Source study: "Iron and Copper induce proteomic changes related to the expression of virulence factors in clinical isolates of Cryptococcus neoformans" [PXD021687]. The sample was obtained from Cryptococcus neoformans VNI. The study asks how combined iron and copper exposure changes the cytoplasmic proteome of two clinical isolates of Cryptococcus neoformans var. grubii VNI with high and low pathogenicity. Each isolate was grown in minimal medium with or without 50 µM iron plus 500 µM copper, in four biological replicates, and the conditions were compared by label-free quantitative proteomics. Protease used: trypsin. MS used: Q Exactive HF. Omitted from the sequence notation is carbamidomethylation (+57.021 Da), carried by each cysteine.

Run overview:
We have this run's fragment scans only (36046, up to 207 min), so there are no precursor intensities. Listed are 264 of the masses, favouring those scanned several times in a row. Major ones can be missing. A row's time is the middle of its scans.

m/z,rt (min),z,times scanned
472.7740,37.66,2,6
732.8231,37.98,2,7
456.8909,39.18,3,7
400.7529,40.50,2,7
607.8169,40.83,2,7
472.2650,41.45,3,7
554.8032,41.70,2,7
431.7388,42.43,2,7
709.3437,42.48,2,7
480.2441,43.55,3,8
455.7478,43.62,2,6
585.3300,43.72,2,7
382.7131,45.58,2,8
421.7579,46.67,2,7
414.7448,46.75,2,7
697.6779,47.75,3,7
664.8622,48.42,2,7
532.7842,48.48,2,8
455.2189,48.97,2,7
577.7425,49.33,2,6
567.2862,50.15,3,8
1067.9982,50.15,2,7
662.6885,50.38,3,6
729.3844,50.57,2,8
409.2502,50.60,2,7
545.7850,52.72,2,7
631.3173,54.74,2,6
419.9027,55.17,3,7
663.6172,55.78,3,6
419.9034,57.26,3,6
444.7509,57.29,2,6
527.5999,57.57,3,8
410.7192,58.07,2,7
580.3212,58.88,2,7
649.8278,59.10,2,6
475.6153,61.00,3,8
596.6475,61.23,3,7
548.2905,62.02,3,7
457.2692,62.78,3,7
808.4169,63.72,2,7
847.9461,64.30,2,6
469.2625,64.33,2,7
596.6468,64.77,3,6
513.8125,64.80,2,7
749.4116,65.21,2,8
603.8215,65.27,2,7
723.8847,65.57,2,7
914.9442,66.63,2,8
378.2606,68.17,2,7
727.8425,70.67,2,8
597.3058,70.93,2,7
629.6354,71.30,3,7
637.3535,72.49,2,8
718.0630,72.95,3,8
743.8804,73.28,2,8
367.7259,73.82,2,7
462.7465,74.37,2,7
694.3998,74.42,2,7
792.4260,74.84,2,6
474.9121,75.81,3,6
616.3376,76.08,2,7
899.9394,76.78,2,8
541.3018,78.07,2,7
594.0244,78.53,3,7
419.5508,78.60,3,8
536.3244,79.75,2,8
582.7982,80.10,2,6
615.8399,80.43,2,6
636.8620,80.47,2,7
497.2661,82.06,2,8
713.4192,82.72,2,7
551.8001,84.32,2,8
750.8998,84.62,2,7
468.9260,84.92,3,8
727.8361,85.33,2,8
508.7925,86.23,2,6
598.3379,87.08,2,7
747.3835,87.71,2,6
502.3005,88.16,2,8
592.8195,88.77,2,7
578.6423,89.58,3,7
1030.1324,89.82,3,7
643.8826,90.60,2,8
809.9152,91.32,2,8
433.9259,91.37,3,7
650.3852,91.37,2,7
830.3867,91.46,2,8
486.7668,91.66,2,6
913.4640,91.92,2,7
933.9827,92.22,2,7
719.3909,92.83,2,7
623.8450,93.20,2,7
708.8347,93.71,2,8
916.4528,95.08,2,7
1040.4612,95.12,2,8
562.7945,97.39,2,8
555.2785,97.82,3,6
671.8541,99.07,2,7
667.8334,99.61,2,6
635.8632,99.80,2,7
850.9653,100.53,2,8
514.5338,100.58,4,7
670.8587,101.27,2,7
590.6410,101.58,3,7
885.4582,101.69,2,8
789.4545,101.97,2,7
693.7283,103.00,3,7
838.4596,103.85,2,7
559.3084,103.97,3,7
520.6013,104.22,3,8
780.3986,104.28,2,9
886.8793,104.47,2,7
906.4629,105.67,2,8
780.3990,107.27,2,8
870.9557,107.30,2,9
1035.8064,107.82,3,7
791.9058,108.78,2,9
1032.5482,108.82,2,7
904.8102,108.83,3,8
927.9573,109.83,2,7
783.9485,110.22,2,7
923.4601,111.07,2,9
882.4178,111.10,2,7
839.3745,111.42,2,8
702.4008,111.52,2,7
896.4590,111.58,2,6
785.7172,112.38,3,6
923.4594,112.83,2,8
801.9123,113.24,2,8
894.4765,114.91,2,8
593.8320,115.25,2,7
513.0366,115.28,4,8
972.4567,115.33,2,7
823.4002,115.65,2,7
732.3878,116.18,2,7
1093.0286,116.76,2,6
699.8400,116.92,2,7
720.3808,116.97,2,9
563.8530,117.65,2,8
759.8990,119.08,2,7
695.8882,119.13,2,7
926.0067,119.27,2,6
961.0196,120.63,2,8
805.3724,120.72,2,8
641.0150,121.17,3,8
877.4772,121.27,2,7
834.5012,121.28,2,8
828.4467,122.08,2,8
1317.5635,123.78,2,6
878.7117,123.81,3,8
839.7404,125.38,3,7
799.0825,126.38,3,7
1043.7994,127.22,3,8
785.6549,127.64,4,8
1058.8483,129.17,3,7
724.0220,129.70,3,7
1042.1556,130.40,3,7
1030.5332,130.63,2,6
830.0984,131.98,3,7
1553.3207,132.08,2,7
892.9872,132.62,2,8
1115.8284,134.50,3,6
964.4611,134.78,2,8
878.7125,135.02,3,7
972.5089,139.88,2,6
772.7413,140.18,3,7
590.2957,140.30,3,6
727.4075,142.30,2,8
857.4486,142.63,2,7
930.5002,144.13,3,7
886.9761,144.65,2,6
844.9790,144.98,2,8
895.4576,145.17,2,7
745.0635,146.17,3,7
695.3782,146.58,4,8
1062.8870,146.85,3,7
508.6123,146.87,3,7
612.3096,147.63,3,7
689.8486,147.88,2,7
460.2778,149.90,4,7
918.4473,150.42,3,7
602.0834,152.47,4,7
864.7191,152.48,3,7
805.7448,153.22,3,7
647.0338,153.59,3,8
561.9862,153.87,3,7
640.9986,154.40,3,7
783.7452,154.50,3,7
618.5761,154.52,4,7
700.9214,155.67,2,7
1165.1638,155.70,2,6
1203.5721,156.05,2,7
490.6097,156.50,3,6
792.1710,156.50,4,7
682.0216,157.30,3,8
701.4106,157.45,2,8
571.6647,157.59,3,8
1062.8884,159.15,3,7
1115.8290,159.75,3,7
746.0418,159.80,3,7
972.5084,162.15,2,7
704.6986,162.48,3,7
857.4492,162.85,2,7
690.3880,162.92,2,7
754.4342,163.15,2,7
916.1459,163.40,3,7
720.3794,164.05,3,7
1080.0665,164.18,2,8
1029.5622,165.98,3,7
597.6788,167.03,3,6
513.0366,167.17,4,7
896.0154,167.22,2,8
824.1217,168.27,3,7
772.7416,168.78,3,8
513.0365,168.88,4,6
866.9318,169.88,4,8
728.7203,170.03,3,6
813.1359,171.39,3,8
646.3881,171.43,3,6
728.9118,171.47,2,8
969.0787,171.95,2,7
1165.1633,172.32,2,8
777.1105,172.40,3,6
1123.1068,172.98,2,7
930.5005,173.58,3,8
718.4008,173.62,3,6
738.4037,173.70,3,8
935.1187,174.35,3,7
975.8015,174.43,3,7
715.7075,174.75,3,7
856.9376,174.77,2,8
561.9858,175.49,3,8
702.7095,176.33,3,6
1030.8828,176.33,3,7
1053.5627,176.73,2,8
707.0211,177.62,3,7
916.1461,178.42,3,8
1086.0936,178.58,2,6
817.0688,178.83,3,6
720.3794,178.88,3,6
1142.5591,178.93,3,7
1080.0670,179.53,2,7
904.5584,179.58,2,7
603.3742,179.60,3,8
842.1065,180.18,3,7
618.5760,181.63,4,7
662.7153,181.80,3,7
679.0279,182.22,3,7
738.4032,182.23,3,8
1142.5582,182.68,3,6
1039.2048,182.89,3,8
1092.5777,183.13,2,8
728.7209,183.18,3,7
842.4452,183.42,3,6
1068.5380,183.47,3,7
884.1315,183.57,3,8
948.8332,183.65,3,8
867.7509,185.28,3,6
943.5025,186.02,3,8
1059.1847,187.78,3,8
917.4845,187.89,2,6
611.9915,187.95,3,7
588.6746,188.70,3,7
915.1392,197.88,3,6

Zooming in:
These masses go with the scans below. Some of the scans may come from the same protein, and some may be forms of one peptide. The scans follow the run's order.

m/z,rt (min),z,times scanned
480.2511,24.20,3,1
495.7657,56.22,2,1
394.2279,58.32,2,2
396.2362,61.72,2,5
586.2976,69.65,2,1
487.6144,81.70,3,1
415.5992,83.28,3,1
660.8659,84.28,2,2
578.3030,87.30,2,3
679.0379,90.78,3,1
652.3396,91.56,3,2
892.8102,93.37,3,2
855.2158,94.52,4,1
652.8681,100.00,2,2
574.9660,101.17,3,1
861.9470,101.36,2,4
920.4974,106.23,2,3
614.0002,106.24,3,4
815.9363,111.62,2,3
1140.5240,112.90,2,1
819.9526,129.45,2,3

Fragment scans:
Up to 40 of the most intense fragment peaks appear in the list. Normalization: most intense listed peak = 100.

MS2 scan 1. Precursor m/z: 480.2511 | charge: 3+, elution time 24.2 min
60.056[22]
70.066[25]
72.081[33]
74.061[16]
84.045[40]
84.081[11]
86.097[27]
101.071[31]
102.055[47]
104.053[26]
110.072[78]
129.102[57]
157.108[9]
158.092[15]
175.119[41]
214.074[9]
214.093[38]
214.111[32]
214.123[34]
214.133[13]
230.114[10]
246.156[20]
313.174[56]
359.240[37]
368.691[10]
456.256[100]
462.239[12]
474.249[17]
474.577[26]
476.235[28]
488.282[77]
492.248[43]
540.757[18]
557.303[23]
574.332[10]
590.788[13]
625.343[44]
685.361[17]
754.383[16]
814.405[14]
Assigned peaks: {"y1": 175.12, "y2": 246.16, "y3": 359.24, "y4": 488.28, "y5": 625.34, "y5^2": 313.17, "y6": 754.38, "y8^2": 492.25, "b4": 456.26, "b5": 557.30, "b6": 685.36, "b7": 814.41, "b8^2": 476.24, "b9^2": 540.76, "y1-18": 157.11, "y1-17": 158.09, "y6-18^2": 368.69, "precursor-18^3": 474.25, "precursor-17^3": 474.58, "internal TQ": 230.11, "T immonium": 74.06, "E-18 immonium": 84.05, "L/I immonium": 86.10, "Q immonium": 101.07, "E immonium": 102.06, "H immonium": 110.07}
Peptide candidates:
  RALDTQEHEIAR	firm

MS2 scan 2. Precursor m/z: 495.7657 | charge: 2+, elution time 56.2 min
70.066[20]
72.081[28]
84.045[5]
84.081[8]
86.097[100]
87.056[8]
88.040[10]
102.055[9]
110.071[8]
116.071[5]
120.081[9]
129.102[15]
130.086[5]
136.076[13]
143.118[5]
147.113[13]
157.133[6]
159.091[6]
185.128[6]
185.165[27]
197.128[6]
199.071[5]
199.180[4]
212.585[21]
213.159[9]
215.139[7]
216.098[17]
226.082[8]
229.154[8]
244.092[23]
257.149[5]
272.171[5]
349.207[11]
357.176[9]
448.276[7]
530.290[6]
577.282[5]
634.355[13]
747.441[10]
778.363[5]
Assigned peaks: {"y1": 147.11, "y3": 349.21, "y4": 448.28, "y5": 634.36, "y6": 747.44, "b2": 244.09, "b3": 357.18, "y1-18": 129.10, "y1-17": 130.09, "b2-18": 226.08, "a1": 87.06, "a2": 216.10, "V immonium": 72.08, "E-18 immonium": 84.05, "K-17 immonium": 84.08, "L/I immonium": 86.10, "E immonium": 102.06, "W immonium": 159.09}
Peptide candidates:
  NELWVTTK	firm

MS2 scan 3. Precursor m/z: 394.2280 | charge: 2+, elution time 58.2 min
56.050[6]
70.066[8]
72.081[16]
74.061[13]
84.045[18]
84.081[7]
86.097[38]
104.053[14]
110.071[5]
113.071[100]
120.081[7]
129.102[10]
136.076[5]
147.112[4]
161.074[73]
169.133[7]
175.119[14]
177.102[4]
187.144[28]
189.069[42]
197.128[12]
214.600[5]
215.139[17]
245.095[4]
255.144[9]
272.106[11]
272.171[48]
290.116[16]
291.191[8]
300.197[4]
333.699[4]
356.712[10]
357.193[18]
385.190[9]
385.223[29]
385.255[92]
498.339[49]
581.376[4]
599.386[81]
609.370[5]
Assigned peaks: {"y1": 175.12, "y2": 272.17, "y3": 385.26, "y4": 498.34, "y5": 599.39, "y5^2": 300.20, "b2": 189.07, "b3": 290.12, "y2-17": 255.14, "y5-18": 581.38, "y5-18^2": 291.19, "y6-18^2": 356.71, "b3-18": 272.11, "b4-18": 385.19, "a2": 161.07, "precursor-18^2": 385.22, "internal TL-28": 187.14, "internal TL-18": 197.13, "internal TL": 215.14, "P immonium": 70.07, "T immonium": 74.06, "L/I immonium": 86.10, "M immonium": 104.05}
Peptide candidates:
  GMTLLPR	firm

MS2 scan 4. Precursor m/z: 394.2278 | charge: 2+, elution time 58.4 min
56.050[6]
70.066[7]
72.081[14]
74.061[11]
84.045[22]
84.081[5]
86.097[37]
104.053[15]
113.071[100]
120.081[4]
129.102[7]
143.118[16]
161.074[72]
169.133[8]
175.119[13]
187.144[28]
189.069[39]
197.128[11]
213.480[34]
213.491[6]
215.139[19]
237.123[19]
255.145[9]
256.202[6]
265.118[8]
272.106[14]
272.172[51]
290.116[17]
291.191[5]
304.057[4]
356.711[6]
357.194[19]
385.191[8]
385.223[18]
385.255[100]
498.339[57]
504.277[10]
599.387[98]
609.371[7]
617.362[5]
Same precursor as scan 3 and at about the same time. Shared peaks include that scan's b2, b3, y1, y2, y3, y4 and y5.
Assigned peaks: {"y1": 175.12, "y2": 272.17, "y3": 385.26, "y4": 498.34, "y5": 599.39, "b2": 189.07, "b3": 290.12, "y2-17": 255.15, "y5-18^2": 291.19, "y6-18^2": 356.71, "b3-18": 272.11, "b4-18": 385.19, "a2": 161.07, "precursor-18^2": 385.22, "internal TL-28": 187.14, "internal TL-18": 197.13, "internal TL": 215.14, "P immonium": 70.07, "T immonium": 74.06, "L/I immonium": 86.10, "M immonium": 104.05}
Peptide candidates:
  GMTLLPR	firm

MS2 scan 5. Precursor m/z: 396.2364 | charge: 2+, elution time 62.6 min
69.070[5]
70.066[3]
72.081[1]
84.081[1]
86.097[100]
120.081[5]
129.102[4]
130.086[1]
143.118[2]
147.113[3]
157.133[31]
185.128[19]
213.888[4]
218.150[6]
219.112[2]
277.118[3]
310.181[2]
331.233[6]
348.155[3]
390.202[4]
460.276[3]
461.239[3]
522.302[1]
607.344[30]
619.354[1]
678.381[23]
Assigned peaks: {"y1": 147.11, "y2": 218.15, "y3": 331.23, "y4": 460.28, "y5": 607.34, "y6": 678.38, "b2": 185.13, "b4": 461.24, "y1-18": 129.10, "y1-17": 130.09, "a2": 157.13, "internal AF": 219.11, "internal FE": 277.12, "internal AFE": 348.16, "internal FEL": 390.20, "K-17 immonium": 84.08, "L/I immonium": 86.10, "F immonium": 120.08}
Peptide candidates:
  IAFELAK	firm

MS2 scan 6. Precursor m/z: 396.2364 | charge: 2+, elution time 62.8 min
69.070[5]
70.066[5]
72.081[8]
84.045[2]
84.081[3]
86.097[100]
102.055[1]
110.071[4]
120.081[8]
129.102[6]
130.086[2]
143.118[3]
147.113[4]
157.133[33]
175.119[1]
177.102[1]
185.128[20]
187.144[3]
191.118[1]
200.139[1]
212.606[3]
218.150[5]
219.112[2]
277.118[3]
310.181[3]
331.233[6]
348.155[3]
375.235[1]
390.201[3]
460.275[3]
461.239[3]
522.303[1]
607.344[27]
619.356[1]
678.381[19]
The same precursor as scan 5 and at about the same time. The peaks in common include that scan's b2, b4, y1, y2, y3, y4, y5 and y6.
Assigned peaks: {"y1": 147.11, "y2": 218.15, "y3": 331.23, "y4": 460.28, "y5": 607.34, "y6": 678.38, "b2": 185.13, "b4": 461.24, "y1-18": 129.10, "y1-17": 130.09, "y2-18": 200.14, "a2": 157.13, "internal AF-28": 191.12, "internal AF": 219.11, "internal FE": 277.12, "internal AFE": 348.16, "internal FEL": 390.20, "E-18 immonium": 84.05, "K-17 immonium": 84.08, "L/I immonium": 86.10, "E immonium": 102.06, "F immonium": 120.08}
Peptide candidates:
  IAFELAK	firm

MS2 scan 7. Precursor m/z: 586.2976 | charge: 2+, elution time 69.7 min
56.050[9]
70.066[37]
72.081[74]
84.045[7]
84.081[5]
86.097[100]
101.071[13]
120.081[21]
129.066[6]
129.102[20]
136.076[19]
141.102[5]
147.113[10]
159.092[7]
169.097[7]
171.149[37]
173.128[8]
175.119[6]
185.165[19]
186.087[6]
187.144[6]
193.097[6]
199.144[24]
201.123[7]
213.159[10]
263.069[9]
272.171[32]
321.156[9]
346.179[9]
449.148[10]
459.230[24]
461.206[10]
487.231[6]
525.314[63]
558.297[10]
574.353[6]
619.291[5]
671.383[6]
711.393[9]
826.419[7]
Assigned peaks: {"y1": 175.12, "y2": 272.17, "y5": 525.31, "y6": 711.39, "y7": 826.42, "y8^2": 487.23, "b2": 199.14, "b3": 346.18, "b4": 461.21, "a2": 171.15, "internal M(ox)D": 263.07, "internal M(ox)DW": 449.15, "P immonium": 70.07, "V immonium": 72.08, "W immonium": 159.09}
Peptide candidates:
  VVM(ox)DWPGVPR	firm

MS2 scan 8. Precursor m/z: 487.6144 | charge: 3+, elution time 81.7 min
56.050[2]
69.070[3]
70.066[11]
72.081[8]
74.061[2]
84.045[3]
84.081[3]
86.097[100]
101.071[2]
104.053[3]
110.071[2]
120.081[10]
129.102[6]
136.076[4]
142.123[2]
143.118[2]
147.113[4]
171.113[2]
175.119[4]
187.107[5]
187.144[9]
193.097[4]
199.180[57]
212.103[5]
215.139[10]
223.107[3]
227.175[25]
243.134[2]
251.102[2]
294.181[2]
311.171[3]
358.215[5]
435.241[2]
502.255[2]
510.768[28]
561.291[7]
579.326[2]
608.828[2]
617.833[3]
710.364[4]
Assigned peaks: {"y1": 175.12, "y4": 579.33, "y5": 710.36, "y8^2": 510.77, "y9^2": 561.29, "y10^2": 617.83, "b2": 227.18, "y8-17^2": 502.26, "y10-18^2": 608.83, "a2": 199.18, "internal LT-28": 187.14, "internal PN": 212.10, "internal LT": 215.14, "internal PNV": 311.17, "P immonium": 70.07, "V immonium": 72.08, "T immonium": 74.06, "E-18 immonium": 84.05, "K-17 immonium": 84.08, "L/I immonium": 86.10, "M immonium": 104.05, "F immonium": 120.08}
Peptide candidates:
  IILTPNVMEFKR	firm

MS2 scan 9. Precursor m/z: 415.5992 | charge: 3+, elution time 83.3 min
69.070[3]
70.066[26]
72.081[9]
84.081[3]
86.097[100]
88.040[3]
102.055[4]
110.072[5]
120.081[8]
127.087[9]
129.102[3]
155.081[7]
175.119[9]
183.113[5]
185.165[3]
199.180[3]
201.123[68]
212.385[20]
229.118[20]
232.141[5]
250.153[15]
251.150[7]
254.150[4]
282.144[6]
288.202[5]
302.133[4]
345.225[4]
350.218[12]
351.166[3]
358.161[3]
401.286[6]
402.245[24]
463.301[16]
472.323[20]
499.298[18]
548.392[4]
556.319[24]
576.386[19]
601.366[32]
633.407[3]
Assigned peaks: {"y1": 175.12, "y2": 232.14, "y3": 345.23, "y4": 402.25, "y5": 499.30, "y5^2": 250.15, "y6": 556.32, "b2": 251.15, "b3": 350.22, "b4": 463.30, "b5": 576.39, "a5": 548.39, "internal GP-28": 127.09, "internal GP": 155.08, "P immonium": 70.07, "V immonium": 72.08, "L/I immonium": 86.10, "H immonium": 110.07}
Peptide candidates:
  LHVLIIGPGLGR	firm

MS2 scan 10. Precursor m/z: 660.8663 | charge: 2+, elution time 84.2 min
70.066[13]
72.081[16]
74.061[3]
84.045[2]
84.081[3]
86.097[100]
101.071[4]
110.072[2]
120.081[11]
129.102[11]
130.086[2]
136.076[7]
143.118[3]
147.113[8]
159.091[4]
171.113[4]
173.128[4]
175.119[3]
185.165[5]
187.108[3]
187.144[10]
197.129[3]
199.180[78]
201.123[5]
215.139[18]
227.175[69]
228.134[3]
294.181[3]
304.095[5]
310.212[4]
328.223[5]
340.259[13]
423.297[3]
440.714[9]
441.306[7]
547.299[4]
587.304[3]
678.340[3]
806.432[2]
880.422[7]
Assigned peaks: {"y1": 147.11, "y2": 294.18, "y7": 880.42, "y7^2": 440.71, "b2": 227.18, "b3": 340.26, "b4": 441.31, "y1-18": 129.10, "y1-17": 130.09, "b4-18": 423.30, "a2": 199.18, "internal LT-28": 187.14, "internal LT-18": 197.13, "internal LT": 215.14, "internal ILT-18": 310.21, "internal ILT": 328.22, "P immonium": 70.07, "V immonium": 72.08, "T immonium": 74.06, "E-18 immonium": 84.05, "K-17 immonium": 84.08, "L/I immonium": 86.10, "F immonium": 120.08}
Peptide candidates:
  IILTPNVM(ox)EFK	firm

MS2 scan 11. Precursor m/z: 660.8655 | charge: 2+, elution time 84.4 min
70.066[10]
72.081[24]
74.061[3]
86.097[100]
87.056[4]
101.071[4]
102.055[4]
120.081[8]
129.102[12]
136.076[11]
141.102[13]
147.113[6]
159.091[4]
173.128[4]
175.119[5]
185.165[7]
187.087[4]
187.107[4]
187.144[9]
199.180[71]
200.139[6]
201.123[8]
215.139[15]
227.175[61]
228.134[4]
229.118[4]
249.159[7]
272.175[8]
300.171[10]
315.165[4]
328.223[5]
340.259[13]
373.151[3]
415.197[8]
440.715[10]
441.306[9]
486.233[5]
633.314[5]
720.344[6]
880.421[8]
The same precursor as scan 10 and at about the same time. The peaks in common include that scan's b2, b3, b4, y1, y7 and y7^2.
Assigned peaks: {"y1": 147.11, "y7": 880.42, "y7^2": 440.72, "b2": 227.18, "b3": 340.26, "b4": 441.31, "y1-18": 129.10, "a2": 199.18, "internal LT-28": 187.14, "internal LT": 215.14, "internal ILT": 328.22, "P immonium": 70.07, "V immonium": 72.08, "T immonium": 74.06, "L/I immonium": 86.10, "N immonium": 87.06, "E immonium": 102.06, "F immonium": 120.08}
Peptide candidates:
  IILTPNVM(ox)EFK	good

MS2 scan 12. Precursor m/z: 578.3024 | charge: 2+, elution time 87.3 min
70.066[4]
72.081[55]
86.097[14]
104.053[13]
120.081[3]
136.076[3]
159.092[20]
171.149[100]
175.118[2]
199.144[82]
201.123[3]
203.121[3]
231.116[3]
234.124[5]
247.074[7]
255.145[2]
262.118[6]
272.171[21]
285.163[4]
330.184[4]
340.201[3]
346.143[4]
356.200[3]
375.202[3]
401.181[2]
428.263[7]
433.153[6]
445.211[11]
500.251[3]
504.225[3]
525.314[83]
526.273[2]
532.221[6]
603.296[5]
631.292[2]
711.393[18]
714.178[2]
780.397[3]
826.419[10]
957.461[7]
Relative to scan 7, the neutral mass is about 15.99 Da lighter. The peaks in common include scan 7's b2, y1, y2, y5, y6 and y7. Moved by the same mass: that scan's b3 to 330.18, b4 to 445.21.
Assigned peaks: {"y1": 175.12, "y2": 272.17, "y4": 428.26, "y5": 525.31, "y6": 711.39, "y6^2": 356.20, "y7": 826.42, "y8": 957.46, "b2": 199.14, "b3": 330.18, "b4": 445.21, "b5": 631.29, "y2-17": 255.15, "a2": 171.15, "a5": 603.30, "internal VM-28": 203.12, "internal VM": 231.12, "internal MD": 247.07, "internal VMD": 346.14, "internal MDW": 433.15, "internal VMDW": 532.22, "P immonium": 70.07, "V immonium": 72.08, "M immonium": 104.05, "W immonium": 159.09}
Peptide candidates:
  VVMDWPGVPR	firm

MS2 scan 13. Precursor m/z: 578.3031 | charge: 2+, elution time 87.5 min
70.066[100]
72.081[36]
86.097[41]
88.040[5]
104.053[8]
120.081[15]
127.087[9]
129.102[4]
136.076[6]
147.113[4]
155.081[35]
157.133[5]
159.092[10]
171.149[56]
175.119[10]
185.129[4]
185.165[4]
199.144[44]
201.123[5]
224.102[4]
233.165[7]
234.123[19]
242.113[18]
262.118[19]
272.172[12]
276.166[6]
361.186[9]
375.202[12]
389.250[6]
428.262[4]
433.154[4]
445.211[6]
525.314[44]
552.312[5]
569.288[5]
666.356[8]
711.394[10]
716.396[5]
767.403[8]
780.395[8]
Same precursor as scan 12 and at about the same time. Recurring here: scan 12's b2, b4, y1, y2, y4, y5 and y6.
Assigned peaks: {"y1": 175.12, "y2": 272.17, "y4": 428.26, "y5": 525.31, "y6": 711.39, "b2": 199.14, "b4": 445.21, "a2": 171.15, "internal PG-28": 127.09, "internal PG": 155.08, "internal MDW": 433.15, "P immonium": 70.07, "V immonium": 72.08, "D immonium": 88.04, "M immonium": 104.05, "W immonium": 159.09}
Peptide candidates:
  VVMDWPGVPR	firm

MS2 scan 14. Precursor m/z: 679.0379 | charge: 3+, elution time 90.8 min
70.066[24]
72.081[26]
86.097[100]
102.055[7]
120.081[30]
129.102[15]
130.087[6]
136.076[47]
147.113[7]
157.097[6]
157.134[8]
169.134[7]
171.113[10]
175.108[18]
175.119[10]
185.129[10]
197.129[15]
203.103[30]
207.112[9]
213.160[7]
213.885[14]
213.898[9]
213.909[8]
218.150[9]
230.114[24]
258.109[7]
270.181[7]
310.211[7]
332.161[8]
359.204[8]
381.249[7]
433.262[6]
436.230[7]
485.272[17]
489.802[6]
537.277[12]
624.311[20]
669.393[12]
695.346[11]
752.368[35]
Assigned peaks: {"y1": 175.12, "y3": 436.23, "y4": 537.28, "y5": 624.31, "y6": 695.35, "y7": 752.37, "b2": 185.13, "b6": 669.39, "b8^2": 433.26, "b9^2": 489.80, "a2": 157.13, "internal PV-28": 169.13, "internal PV": 197.13, "internal VL": 213.16, "internal IPV": 310.21, "internal PVLA": 381.25, "internal IKEN": 485.27, "P immonium": 70.07, "V immonium": 72.08, "L/I immonium": 86.10, "E immonium": 102.06, "F immonium": 120.08, "Y immonium": 136.08}
Peptide candidates:
  AIKENIPVLAAYGASTFNR	firm

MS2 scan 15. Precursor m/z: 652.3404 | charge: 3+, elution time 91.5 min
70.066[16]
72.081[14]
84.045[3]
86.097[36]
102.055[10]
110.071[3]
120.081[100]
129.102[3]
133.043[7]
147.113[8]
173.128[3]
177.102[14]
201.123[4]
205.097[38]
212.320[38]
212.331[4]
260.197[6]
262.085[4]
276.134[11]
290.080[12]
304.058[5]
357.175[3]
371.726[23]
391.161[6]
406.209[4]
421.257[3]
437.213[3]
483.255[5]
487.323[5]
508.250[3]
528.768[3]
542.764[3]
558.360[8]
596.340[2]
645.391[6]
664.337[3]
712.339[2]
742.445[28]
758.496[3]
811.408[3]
Assigned peaks: {"y1": 147.11, "y2": 260.20, "y5": 487.32, "y6": 558.36, "y7": 645.39, "y8": 742.45, "y8^2": 371.73, "b2": 205.10, "b3": 276.13, "b4": 391.16, "b7": 712.34, "b8": 811.41, "b8^2": 406.21, "b10^2": 542.76, "y1-18": 129.10, "a2": 177.10, "internal CE-28": 262.09, "internal CE": 290.08, "internal GADL": 357.18, "internal LAHV": 421.26, "internal DLAH": 437.21, "internal PSAGAV": 483.26, "P immonium": 70.07, "V immonium": 72.08, "E-18 immonium": 84.05, "L/I immonium": 86.10, "E immonium": 102.06, "H immonium": 110.07, "F immonium": 120.08, "C(cam) immonium": 133.04}
Peptide candidates:
  FGADLAHVICEPSAGAVIK	firm

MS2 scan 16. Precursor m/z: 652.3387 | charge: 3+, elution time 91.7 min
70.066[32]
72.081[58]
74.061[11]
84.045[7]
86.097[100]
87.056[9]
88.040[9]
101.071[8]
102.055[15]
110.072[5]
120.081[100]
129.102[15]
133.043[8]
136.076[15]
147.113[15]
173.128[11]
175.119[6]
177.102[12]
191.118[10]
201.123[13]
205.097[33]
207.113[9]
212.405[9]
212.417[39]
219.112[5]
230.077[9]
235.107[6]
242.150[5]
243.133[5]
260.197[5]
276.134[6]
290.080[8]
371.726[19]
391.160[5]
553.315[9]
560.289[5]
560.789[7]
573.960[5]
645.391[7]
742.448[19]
Same precursor as scan 15 and at about the same time. Shared peaks include scan 15's b2, b3, b4, y1, y2, y7, y8 and y8^2.
Assigned peaks: {"y1": 147.11, "y1^2": 74.06, "y2": 260.20, "y7": 645.39, "y8": 742.45, "y8^2": 371.73, "b2": 205.10, "b3": 276.13, "b4": 391.16, "y1-18": 129.10, "a2": 177.10, "internal CE": 290.08, "P immonium": 70.07, "V immonium": 72.08, "E-18 immonium": 84.05, "L/I immonium": 86.10, "D immonium": 88.04, "E immonium": 102.06, "H immonium": 110.07, "F immonium": 120.08, "C(cam) immonium": 133.04}
Peptide candidates:
  FGADLAHVICEPSAGAVIK	good

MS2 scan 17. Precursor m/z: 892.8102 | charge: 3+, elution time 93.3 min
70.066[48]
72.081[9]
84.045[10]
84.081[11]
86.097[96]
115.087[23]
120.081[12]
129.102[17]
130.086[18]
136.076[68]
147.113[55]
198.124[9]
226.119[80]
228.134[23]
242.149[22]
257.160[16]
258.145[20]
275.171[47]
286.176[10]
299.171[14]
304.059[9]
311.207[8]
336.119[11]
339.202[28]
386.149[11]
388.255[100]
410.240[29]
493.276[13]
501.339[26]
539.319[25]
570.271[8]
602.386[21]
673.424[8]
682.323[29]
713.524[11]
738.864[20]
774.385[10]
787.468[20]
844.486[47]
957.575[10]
Assigned peaks: {"y1": 147.11, "y2": 275.17, "y3": 388.26, "y4": 501.34, "y5": 602.39, "y6": 673.42, "y7": 787.47, "y8": 844.49, "y9": 957.58, "b2": 228.13, "b3": 299.17, "b13^2": 682.32, "b14^2": 738.86, "b15^2": 774.39, "y1-18": 129.10, "y1-17": 130.09, "y2-18": 257.16, "y2-17": 258.15, "internal PQ-28": 198.12, "internal PQ": 226.12, "internal QL": 242.15, "internal LAT": 286.18, "internal PQL": 339.20, "internal CPQ": 386.15, "internal PQLA": 410.24, "P immonium": 70.07, "Q-17 immonium": 84.05, "K-17 immonium": 84.08, "L/I immonium": 86.10}
Peptide candidates:
  INASGPHTSLCPQLATALGNATIIQK	firm

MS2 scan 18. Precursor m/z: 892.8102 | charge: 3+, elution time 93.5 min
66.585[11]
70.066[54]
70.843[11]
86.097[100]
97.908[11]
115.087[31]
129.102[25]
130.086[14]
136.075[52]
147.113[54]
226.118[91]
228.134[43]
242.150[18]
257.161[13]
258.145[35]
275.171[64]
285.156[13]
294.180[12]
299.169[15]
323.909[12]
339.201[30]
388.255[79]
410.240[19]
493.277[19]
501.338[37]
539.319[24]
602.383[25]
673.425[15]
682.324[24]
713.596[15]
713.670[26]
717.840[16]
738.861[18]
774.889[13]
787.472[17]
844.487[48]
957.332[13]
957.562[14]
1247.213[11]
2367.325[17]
Same precursor as scan 17 and at about the same time. Shared peaks include scan 17's y2, y3, y4, y5, y6, y7, y8 and y9.
Assigned peaks: {"y1": 147.11, "y2": 275.17, "y3": 388.26, "y4": 501.34, "y5": 602.38, "y6": 673.43, "y7": 787.47, "y8": 844.49, "y9": 957.56, "b2": 228.13, "b3": 299.17, "b13^2": 682.32, "b14^2": 738.86, "y1-18": 129.10, "y1-17": 130.09, "y2-18": 257.16, "y2-17": 258.15, "internal PQ": 226.12, "internal QL": 242.15, "internal LGN": 285.16, "internal PQL": 339.20, "internal PQLA": 410.24, "P immonium": 70.07, "L/I immonium": 86.10}
Peptide candidates:
  INASGPHTSLCPQLATALGNATIIQK	firm

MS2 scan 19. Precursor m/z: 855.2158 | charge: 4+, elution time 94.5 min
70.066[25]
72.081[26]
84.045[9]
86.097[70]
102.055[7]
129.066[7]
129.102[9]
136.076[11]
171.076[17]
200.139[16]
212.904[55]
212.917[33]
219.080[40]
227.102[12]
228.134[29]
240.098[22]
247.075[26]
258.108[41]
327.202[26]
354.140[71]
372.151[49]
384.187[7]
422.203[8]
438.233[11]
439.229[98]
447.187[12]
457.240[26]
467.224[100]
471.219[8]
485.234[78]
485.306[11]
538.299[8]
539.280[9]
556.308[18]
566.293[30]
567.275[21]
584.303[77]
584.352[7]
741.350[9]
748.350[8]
Assigned peaks: {"b2": 258.11, "b3": 372.15, "b4": 485.23, "b5": 584.30, "y1-18": 129.10, "y2-18": 200.14, "y5-17": 556.31, "b2-18": 240.10, "b3-18": 354.14, "b4-18": 467.22, "b5-18": 566.29, "b5-17": 567.28, "a1": 102.06, "a4": 457.24, "internal PE": 227.10, "internal NI": 228.13, "internal NIV": 327.20, "internal PVNQ": 439.23, "internal PEGY": 447.19, "P immonium": 70.07, "V immonium": 72.08, "E-18 immonium": 84.05, "L/I immonium": 86.10, "Y immonium": 136.08}
Peptide candidates:
  EQNIVPEGYSTLIPLTSRPGGPVDKPVNQIAK	tentative

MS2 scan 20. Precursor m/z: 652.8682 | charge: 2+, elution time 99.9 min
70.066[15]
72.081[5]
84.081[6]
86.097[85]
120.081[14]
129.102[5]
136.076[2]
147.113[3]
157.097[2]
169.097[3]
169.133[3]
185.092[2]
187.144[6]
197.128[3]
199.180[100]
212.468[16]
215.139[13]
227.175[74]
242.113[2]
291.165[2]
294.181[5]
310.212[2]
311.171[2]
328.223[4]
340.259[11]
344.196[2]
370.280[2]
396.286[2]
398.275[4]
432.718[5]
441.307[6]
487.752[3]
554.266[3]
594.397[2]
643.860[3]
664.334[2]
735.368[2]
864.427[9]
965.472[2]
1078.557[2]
Against scan 11, this peptide measures about 15.99 Da lighter. Shared peaks include scan 11's b2, b3, b4 and y1. Shifted by that mass, divided by the ion's charge: that scan's y7 to 864.43, y7^2 to 432.72.
Assigned peaks: {"y1": 147.11, "y2": 294.18, "y4": 554.27, "y7": 864.43, "y7^2": 432.72, "y8": 965.47, "y9": 1078.56, "b2": 227.18, "b3": 340.26, "b4": 441.31, "y1-18": 129.10, "a2": 199.18, "precursor-18^2": 643.86, "internal LT-28": 187.14, "internal LT-18": 197.13, "internal LT": 215.14, "internal ILT-18": 310.21, "internal PNV": 311.17, "internal ILT": 328.22, "P immonium": 70.07, "V immonium": 72.08, "K-17 immonium": 84.08, "L/I immonium": 86.10, "F immonium": 120.08}
Peptide candidates:
  IILTPNVMEFK	firm
Probable second peptide in the scan: KVGIPVFGPSPAAAMLEGSK (3+, m/z 652.69): y3 291.17, b4 398.28, b6 594.40, y6 664.33, y7 735.37

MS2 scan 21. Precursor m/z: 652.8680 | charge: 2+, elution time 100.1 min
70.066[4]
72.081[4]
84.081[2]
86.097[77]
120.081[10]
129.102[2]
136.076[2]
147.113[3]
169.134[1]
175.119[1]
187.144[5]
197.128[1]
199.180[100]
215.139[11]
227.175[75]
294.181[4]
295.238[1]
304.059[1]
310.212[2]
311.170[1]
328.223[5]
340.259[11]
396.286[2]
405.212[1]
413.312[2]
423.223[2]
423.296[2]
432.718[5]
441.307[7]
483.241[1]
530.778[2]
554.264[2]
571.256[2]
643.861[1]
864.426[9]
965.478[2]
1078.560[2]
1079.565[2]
Same precursor as scan 20 and at about the same time. Recurring here: that scan's b4, y1, y2, y4, y7, y7^2, y8 and y9.
Assigned peaks: {"y1": 147.11, "y2": 294.18, "y3": 423.22, "y4": 554.26, "y7": 864.43, "y7^2": 432.72, "y8": 965.48, "y8^2": 483.24, "y9": 1078.56, "b2": 227.18, "b3": 340.26, "b4": 441.31, "y1-18": 129.10, "y3-18": 405.21, "y9-18^2": 530.78, "b4-18": 423.30, "a2": 199.18, "a4": 413.31, "precursor-18^2": 643.86, "internal LT-28": 187.14, "internal LT-18": 197.13, "internal LT": 215.14, "internal ILT-18": 310.21, "internal PNV": 311.17, "internal ILT": 328.22, "internal PNVME": 571.26, "P immonium": 70.07, "V immonium": 72.08, "K-17 immonium": 84.08, "L/I immonium": 86.10, "F immonium": 120.08, "y9+i": 1079.57}
Peptide candidates:
  IILTPNVMEFK	firm

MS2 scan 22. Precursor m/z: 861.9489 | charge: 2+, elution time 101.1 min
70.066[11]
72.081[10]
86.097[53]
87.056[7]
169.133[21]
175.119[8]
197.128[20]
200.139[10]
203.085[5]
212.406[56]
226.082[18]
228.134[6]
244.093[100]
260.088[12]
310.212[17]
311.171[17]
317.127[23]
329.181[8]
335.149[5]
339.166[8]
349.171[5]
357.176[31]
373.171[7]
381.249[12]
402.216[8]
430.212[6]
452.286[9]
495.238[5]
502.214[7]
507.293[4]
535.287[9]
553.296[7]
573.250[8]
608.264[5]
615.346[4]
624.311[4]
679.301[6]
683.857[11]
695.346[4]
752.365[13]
Compared with scan 14, the neutral mass is about 312.21 Da lighter. The peaks in common include that scan's y1, y5, y6 and y7. Moved by the same mass: scan 14's b6 to 357.18 (b3 here).
Assigned peaks: {"y1": 175.12, "y5": 624.31, "y6": 695.35, "y7": 752.37, "y13^2": 683.86, "b2": 244.09, "b3": 357.18, "b5": 553.30, "b2-18": 226.08, "b3-18": 339.17, "b5-18": 535.29, "a3": 329.18, "internal PV-28": 169.13, "internal PV": 197.13, "internal NI-28": 200.14, "internal NI": 228.13, "internal IPV": 310.21, "internal PVLA": 381.25, "internal PVLAA": 452.29, "internal PVLAAY": 615.35, "P immonium": 70.07, "V immonium": 72.08, "L/I immonium": 86.10, "N immonium": 87.06}
Peptide candidates:
  ENIPVLAAYGASTFNR	good

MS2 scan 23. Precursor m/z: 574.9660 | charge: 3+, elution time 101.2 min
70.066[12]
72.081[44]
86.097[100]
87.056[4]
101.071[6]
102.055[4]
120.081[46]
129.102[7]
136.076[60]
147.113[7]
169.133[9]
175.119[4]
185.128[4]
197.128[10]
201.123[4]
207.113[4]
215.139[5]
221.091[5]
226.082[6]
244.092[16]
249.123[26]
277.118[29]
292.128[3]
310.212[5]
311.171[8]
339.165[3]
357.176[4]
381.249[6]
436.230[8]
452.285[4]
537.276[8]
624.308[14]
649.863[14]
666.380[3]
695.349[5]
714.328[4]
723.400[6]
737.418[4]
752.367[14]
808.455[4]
Same neutral mass as scan 22, at another charge and at about the same time. The peaks in common include that scan's b2, b3, y1, y5, y6 and y7.
Assigned peaks: {"y1": 175.12, "y3": 436.23, "y4": 537.28, "y5": 624.31, "y6": 695.35, "y7": 752.37, "b2": 244.09, "b3": 357.18, "b6": 666.38, "b7": 737.42, "b8": 808.46, "b2-18": 226.08, "b3-18": 339.17, "a1": 102.06, "internal PV-28": 169.13, "internal LA": 185.13, "internal PV": 197.13, "internal YG": 221.09, "internal TF": 249.12, "internal AYG": 292.13, "internal IPV": 310.21, "internal PVLA": 381.25, "internal PVLAA": 452.29, "P immonium": 70.07, "V immonium": 72.08, "L/I immonium": 86.10, "N immonium": 87.06, "F immonium": 120.08, "Y immonium": 136.08}
Peptide candidates:
  ENIPVLAAYGASTFNR	firm

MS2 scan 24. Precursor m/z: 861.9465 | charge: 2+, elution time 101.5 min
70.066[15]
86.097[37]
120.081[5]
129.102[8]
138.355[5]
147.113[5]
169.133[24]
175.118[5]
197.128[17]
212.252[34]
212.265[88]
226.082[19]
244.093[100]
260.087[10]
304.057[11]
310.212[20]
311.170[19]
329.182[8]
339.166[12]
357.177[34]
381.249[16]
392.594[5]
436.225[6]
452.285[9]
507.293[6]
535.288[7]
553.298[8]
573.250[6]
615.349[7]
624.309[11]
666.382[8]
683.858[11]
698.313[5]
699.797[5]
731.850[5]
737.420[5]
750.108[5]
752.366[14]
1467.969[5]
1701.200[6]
The same neutral mass as scan 23, at another charge and at about the same time. Shared peaks include that scan's b2, b3, b6, b7, y1, y5 and y7.
Assigned peaks: {"y1": 175.12, "y5": 624.31, "y7": 752.37, "y13^2": 683.86, "b2": 244.09, "b3": 357.18, "b5": 553.30, "b6": 666.38, "b7": 737.42, "b2-18": 226.08, "b3-18": 339.17, "b5-18": 535.29, "a3": 329.18, "internal PV-28": 169.13, "internal PV": 197.13, "internal IPV": 310.21, "internal PVLA": 381.25, "internal PVLAA": 452.29, "internal PVLAAY": 615.35, "P immonium": 70.07, "L/I immonium": 86.10, "F immonium": 120.08}
Peptide candidates:
  ENIPVLAAYGASTFNR	firm

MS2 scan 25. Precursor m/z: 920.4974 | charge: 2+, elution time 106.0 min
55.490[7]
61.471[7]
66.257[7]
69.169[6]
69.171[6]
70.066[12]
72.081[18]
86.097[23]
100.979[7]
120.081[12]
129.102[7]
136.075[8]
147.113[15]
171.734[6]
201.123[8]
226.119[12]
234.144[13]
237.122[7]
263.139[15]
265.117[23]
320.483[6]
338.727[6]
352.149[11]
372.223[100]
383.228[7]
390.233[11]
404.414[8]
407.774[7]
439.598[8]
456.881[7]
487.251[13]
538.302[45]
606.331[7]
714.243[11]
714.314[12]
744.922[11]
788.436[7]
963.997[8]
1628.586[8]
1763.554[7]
Assigned peaks: {"y1": 147.11, "y3": 372.22, "y4": 487.25, "y13^2": 744.92, "y14^2": 788.44, "b2": 265.12, "b3": 352.15, "y1-18": 129.10, "a2": 237.12, "internal PQ": 226.12, "P immonium": 70.07, "V immonium": 72.08, "L/I immonium": 86.10, "Y immonium": 136.08}
Peptide candidates:
  TYSPDLIVHTILDPQK	good

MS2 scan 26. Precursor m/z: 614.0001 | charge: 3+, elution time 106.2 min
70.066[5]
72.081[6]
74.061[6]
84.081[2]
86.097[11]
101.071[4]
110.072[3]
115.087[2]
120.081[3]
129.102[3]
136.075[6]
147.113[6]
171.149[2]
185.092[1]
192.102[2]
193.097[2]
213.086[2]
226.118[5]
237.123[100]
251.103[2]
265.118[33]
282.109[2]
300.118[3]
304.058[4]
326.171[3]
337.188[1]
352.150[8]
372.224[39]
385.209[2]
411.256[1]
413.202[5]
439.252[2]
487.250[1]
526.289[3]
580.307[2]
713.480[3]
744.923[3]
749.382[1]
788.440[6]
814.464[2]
Same neutral mass as scan 25, in a different charge state and at about the same time. The peaks in common include that scan's b2, b3, y1, y3, y4, y13^2 and y14^2.
Assigned peaks: {"y1": 147.11, "y1^2": 74.06, "y3": 372.22, "y4": 487.25, "y7": 814.46, "y13^2": 744.92, "y14^2": 788.44, "b2": 265.12, "b3": 352.15, "y1-18": 129.10, "a2": 237.12, "internal SP": 185.09, "internal PD": 213.09, "internal PQ": 226.12, "internal YS": 251.10, "internal SPD-18": 282.11, "internal SPD": 300.12, "internal PDL": 326.17, "internal SPDL": 413.20, "internal PDLI": 439.25, "P immonium": 70.07, "V immonium": 72.08, "K-17 immonium": 84.08, "L/I immonium": 86.10, "Q immonium": 101.07, "H immonium": 110.07, "Y immonium": 136.08}
Peptide candidates:
  TYSPDLIVHTILDPQK	good

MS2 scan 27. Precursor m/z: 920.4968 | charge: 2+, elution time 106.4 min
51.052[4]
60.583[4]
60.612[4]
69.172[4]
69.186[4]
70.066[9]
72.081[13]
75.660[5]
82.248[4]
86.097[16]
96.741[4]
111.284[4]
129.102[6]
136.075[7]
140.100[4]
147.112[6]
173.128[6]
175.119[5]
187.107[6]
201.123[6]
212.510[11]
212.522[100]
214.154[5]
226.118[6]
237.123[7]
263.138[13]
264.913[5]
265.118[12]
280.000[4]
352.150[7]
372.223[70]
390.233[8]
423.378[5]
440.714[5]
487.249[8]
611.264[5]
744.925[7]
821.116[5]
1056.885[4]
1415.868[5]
The same neutral mass as scan 26, at another charge and at about the same time. The peaks in common include scan 26's b2, b3, y1, y3, y4 and y13^2.
Assigned peaks: {"y1": 147.11, "y3": 372.22, "y4": 487.25, "y13^2": 744.93, "b2": 265.12, "b3": 352.15, "y1-18": 129.10, "a2": 237.12, "P immonium": 70.07, "V immonium": 72.08, "L/I immonium": 86.10, "Y immonium": 136.08}
Peptide candidates:
  TYSPDLIVHTILDPQK	good

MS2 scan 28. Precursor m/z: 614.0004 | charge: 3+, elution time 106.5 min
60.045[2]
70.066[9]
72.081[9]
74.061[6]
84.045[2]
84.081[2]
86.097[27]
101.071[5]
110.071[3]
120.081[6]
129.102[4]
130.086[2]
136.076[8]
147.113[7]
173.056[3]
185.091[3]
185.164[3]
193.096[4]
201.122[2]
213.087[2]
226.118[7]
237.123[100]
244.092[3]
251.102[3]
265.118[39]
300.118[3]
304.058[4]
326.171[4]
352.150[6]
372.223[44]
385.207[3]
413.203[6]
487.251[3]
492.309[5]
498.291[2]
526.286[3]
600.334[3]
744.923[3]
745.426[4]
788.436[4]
Same neutral mass as scan 27, in a different charge state and at about the same time. Recurring here: scan 27's b2, b3, y1, y3, y4 and y13^2.
Assigned peaks: {"y1": 147.11, "y1^2": 74.06, "y3": 372.22, "y4": 487.25, "y5": 600.33, "y13^2": 744.92, "y14^2": 788.44, "b2": 265.12, "b3": 352.15, "y1-18": 129.10, "y1-17": 130.09, "a2": 237.12, "internal SP": 185.09, "internal PD": 213.09, "internal PQ": 226.12, "internal YS": 251.10, "internal SPD": 300.12, "internal PDL": 326.17, "internal SPDL": 413.20, "S immonium": 60.05, "P immonium": 70.07, "V immonium": 72.08, "Q-17 immonium": 84.05, "K-17 immonium": 84.08, "L/I immonium": 86.10, "Q immonium": 101.07, "H immonium": 110.07, "Y immonium": 136.08, "y13^2+i": 745.43}
Peptide candidates:
  TYSPDLIVHTILDPQK	good

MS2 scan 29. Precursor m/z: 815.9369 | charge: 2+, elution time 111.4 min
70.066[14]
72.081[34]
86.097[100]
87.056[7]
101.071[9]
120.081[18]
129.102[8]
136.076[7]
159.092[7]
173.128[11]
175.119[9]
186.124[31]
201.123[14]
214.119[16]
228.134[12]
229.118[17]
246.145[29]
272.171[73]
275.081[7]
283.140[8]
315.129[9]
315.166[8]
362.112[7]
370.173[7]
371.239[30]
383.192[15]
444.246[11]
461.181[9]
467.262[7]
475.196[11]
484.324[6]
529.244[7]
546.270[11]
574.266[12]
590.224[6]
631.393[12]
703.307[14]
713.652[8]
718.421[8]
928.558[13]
Assigned peaks: {"y1": 175.12, "y2": 272.17, "y3": 371.24, "y4": 484.32, "y5": 631.39, "y6": 718.42, "y8": 928.56, "b2": 201.12, "b4": 315.17, "b5": 475.20, "b6": 574.27, "b7": 703.31, "a2": 173.13, "a6": 546.27, "internal VE": 229.12, "internal GGC": 275.08, "internal SGGC": 362.11, "P immonium": 70.07, "V immonium": 72.08, "L/I immonium": 86.10, "F immonium": 120.08}
Peptide candidates:
  LSGGCVEPLSFIVPR	firm

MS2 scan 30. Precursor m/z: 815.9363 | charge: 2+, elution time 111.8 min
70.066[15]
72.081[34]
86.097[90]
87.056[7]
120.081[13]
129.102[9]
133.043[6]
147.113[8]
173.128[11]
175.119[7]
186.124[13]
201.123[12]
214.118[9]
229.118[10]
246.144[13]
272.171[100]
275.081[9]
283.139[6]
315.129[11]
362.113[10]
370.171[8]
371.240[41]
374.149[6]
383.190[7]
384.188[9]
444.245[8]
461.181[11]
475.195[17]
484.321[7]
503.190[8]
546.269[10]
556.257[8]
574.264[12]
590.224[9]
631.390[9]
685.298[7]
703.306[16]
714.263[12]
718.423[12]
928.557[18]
Same precursor as scan 29 and at about the same time. The peaks in common include scan 29's b7, y1, y2, y3, y4, y5, y6 and y8.
Assigned peaks: {"y1": 175.12, "y2": 272.17, "y3": 371.24, "y4": 484.32, "y5": 631.39, "y6": 718.42, "y8": 928.56, "b2": 201.12, "b5": 475.20, "b6": 574.26, "b7": 703.31, "b6-18": 556.26, "b7-18": 685.30, "a2": 173.13, "a6": 546.27, "internal VE": 229.12, "internal GGC": 275.08, "internal SGGC": 362.11, "internal GGCV": 374.15, "P immonium": 70.07, "V immonium": 72.08, "L/I immonium": 86.10, "F immonium": 120.08, "C(cam) immonium": 133.04}
Peptide candidates:
  LSGGCVEPLSFIVPR	firm

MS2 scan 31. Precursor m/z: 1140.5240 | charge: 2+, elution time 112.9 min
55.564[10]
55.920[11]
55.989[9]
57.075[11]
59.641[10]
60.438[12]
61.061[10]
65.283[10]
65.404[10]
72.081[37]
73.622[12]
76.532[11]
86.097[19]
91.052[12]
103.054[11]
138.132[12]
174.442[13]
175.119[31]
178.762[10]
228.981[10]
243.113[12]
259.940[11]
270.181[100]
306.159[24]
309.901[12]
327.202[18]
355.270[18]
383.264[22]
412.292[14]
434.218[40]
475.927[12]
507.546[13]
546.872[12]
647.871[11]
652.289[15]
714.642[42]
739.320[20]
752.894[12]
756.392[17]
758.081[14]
Assigned peaks: {"y1": 175.12, "y2": 306.16, "y4": 434.22, "y6": 652.29, "y7": 739.32, "b3": 270.18, "b4": 383.26, "b9": 756.39, "a4": 355.27, "internal GVLG": 327.20, "V immonium": 72.08, "L/I immonium": 86.10}
Peptide candidates:
  IGVLGGSGDYSGAPYFSSMGAMR	good

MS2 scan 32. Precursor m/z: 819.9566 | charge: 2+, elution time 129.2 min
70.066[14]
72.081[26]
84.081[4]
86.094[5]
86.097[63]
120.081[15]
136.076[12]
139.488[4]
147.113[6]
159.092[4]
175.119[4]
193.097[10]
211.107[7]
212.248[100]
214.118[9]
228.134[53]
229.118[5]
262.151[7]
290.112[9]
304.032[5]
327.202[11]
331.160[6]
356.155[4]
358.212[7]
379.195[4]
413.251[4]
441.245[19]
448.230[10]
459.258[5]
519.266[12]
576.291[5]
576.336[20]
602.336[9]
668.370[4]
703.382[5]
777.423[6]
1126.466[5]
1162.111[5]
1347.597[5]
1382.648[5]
Assigned peaks: {"y1": 175.12, "y2": 262.15, "y3": 448.23, "y4": 519.27, "b2": 228.13, "b3": 327.20, "b4": 441.25, "b2-17": 211.11, "a4": 413.25, "internal NV": 214.12, "P immonium": 70.07, "V immonium": 72.08, "L/I immonium": 86.10, "W immonium": 159.09}
Peptide candidates:
  LNVNPEQVLLAWSR	good

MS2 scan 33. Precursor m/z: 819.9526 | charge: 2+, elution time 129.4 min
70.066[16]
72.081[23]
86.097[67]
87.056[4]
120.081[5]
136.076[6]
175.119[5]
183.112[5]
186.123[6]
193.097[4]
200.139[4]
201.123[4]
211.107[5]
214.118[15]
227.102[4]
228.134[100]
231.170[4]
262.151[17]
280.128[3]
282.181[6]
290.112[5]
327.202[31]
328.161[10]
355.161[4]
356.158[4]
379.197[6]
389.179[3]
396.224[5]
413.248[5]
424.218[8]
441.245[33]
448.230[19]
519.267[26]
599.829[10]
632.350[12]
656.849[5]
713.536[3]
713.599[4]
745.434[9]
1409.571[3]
The same precursor as scan 32 and at about the same time. Shared peaks include scan 32's b2, b3, b4, y1, y2, y3 and y4.
Assigned peaks: {"y1": 175.12, "y2": 262.15, "y3": 448.23, "y4": 519.27, "y5": 632.35, "y6": 745.43, "y10^2": 599.83, "y11^2": 656.85, "b2": 228.13, "b3": 327.20, "b4": 441.25, "b2-17": 211.11, "b4-17": 424.22, "a2": 200.14, "a4": 413.25, "internal NV-28": 186.12, "internal NV": 214.12, "internal PE": 227.10, "internal NVN": 328.16, "internal PEQ": 355.16, "P immonium": 70.07, "V immonium": 72.08, "L/I immonium": 86.10, "N immonium": 87.06}
Peptide candidates:
  LNVNPEQVLLAWSR	firm

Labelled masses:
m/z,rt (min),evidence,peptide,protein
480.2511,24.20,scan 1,RALDTQEHEIAR,Coronin (J9VJD9)
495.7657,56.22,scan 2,NELWVTTK,Oxidoreductase (J9VS78)
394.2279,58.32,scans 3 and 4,GMTLLPR,Coronin (J9VJD9)
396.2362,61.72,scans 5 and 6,IAFELAK,ATP-dependent (S)-NAD(P)H-hydrate dehydratase (J9VIT7)
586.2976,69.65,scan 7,VVM(ox)DWPGVPR,ATP-dependent (S)-NAD(P)H-hydrate dehydratase (J9VIT7)
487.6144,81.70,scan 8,IILTPNVMEFKR,ATP-dependent (S)-NAD(P)H-hydrate dehydratase (J9VIT7)
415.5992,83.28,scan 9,LHVLIIGPGLGR,ATP-dependent (S)-NAD(P)H-hydrate dehydratase (J9VIT7)
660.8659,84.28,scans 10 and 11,IILTPNVM(ox)EFK,ATP-dependent (S)-NAD(P)H-hydrate dehydratase (J9VIT7)
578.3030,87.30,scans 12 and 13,VVMDWPGVPR,ATP-dependent (S)-NAD(P)H-hydrate dehydratase (J9VIT7)
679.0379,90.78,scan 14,AIKENIPVLAAYGASTFNR,ATP-dependent (S)-NAD(P)H-hydrate dehydratase (J9VIT7)
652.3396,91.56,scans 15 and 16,FGADLAHVICEPSAGAVIK,ATP-dependent (S)-NAD(P)H-hydrate dehydratase (J9VIT7)
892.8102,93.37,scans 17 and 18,INASGPHTSLCPQLATALGNATIIQK,ATP-dependent (S)-NAD(P)H-hydrate dehydratase (J9VIT7)
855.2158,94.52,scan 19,EQNIVPEGYSTLIPLTSRPGGPVDKPVNQIAK (uncertain),"Oxidoreductase (J9VS78), if the peptide is right"
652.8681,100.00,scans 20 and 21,IILTPNVMEFK,ATP-dependent (S)-NAD(P)H-hydrate dehydratase (J9VIT7)
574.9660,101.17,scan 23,ENIPVLAAYGASTFNR,ATP-dependent (S)-NAD(P)H-hydrate dehydratase (J9VIT7)
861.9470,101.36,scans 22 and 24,ENIPVLAAYGASTFNR,ATP-dependent (S)-NAD(P)H-hydrate dehydratase (J9VIT7)
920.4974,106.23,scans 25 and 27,TYSPDLIVHTILDPQK,ATP-dependent (S)-NAD(P)H-hydrate dehydratase (J9VIT7)
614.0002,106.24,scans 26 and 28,TYSPDLIVHTILDPQK,ATP-dependent (S)-NAD(P)H-hydrate dehydratase (J9VIT7)
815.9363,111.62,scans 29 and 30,LSGGCVEPLSFIVPR,Coronin (J9VJD9)
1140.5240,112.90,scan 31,IGVLGGSGDYSGAPYFSSMGAMR,ATP-dependent (S)-NAD(P)H-hydrate dehydratase (J9VIT7)
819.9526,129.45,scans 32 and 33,LNVNPEQVLLAWSR,Oxidoreductase (J9VS78)

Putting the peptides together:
- Scans 1, 3, 4, 29 and 30: 3 peptides of Coronin (CNAG_05301, J9VJD9). These scans cover residues 331-349 and 353-367 of its 695 residues.
- Scans 2, 32 and 33: 2 peptides of Oxidoreductase (CNAG_05299, J9VS78). These scans cover residues 68-75 and 212-225 of its 300 residues. Scan 19 may belong here too.
- Scans 5, 6, 7, 8, 9, 10, 11, 12, 13, 14, 15, 16, 17, 18, 20, 21, 22, 23, 24, 25, 26, 27, 28 and 31: 11 peptides of ATP-dependent (S)-NAD(P)H-hydrate dehydratase (CNAG_05097, J9VIT7). These scans cover residues 32-89, 105-116, 126-132, 155-176, 183-208 and 285-303 of its 346 residues.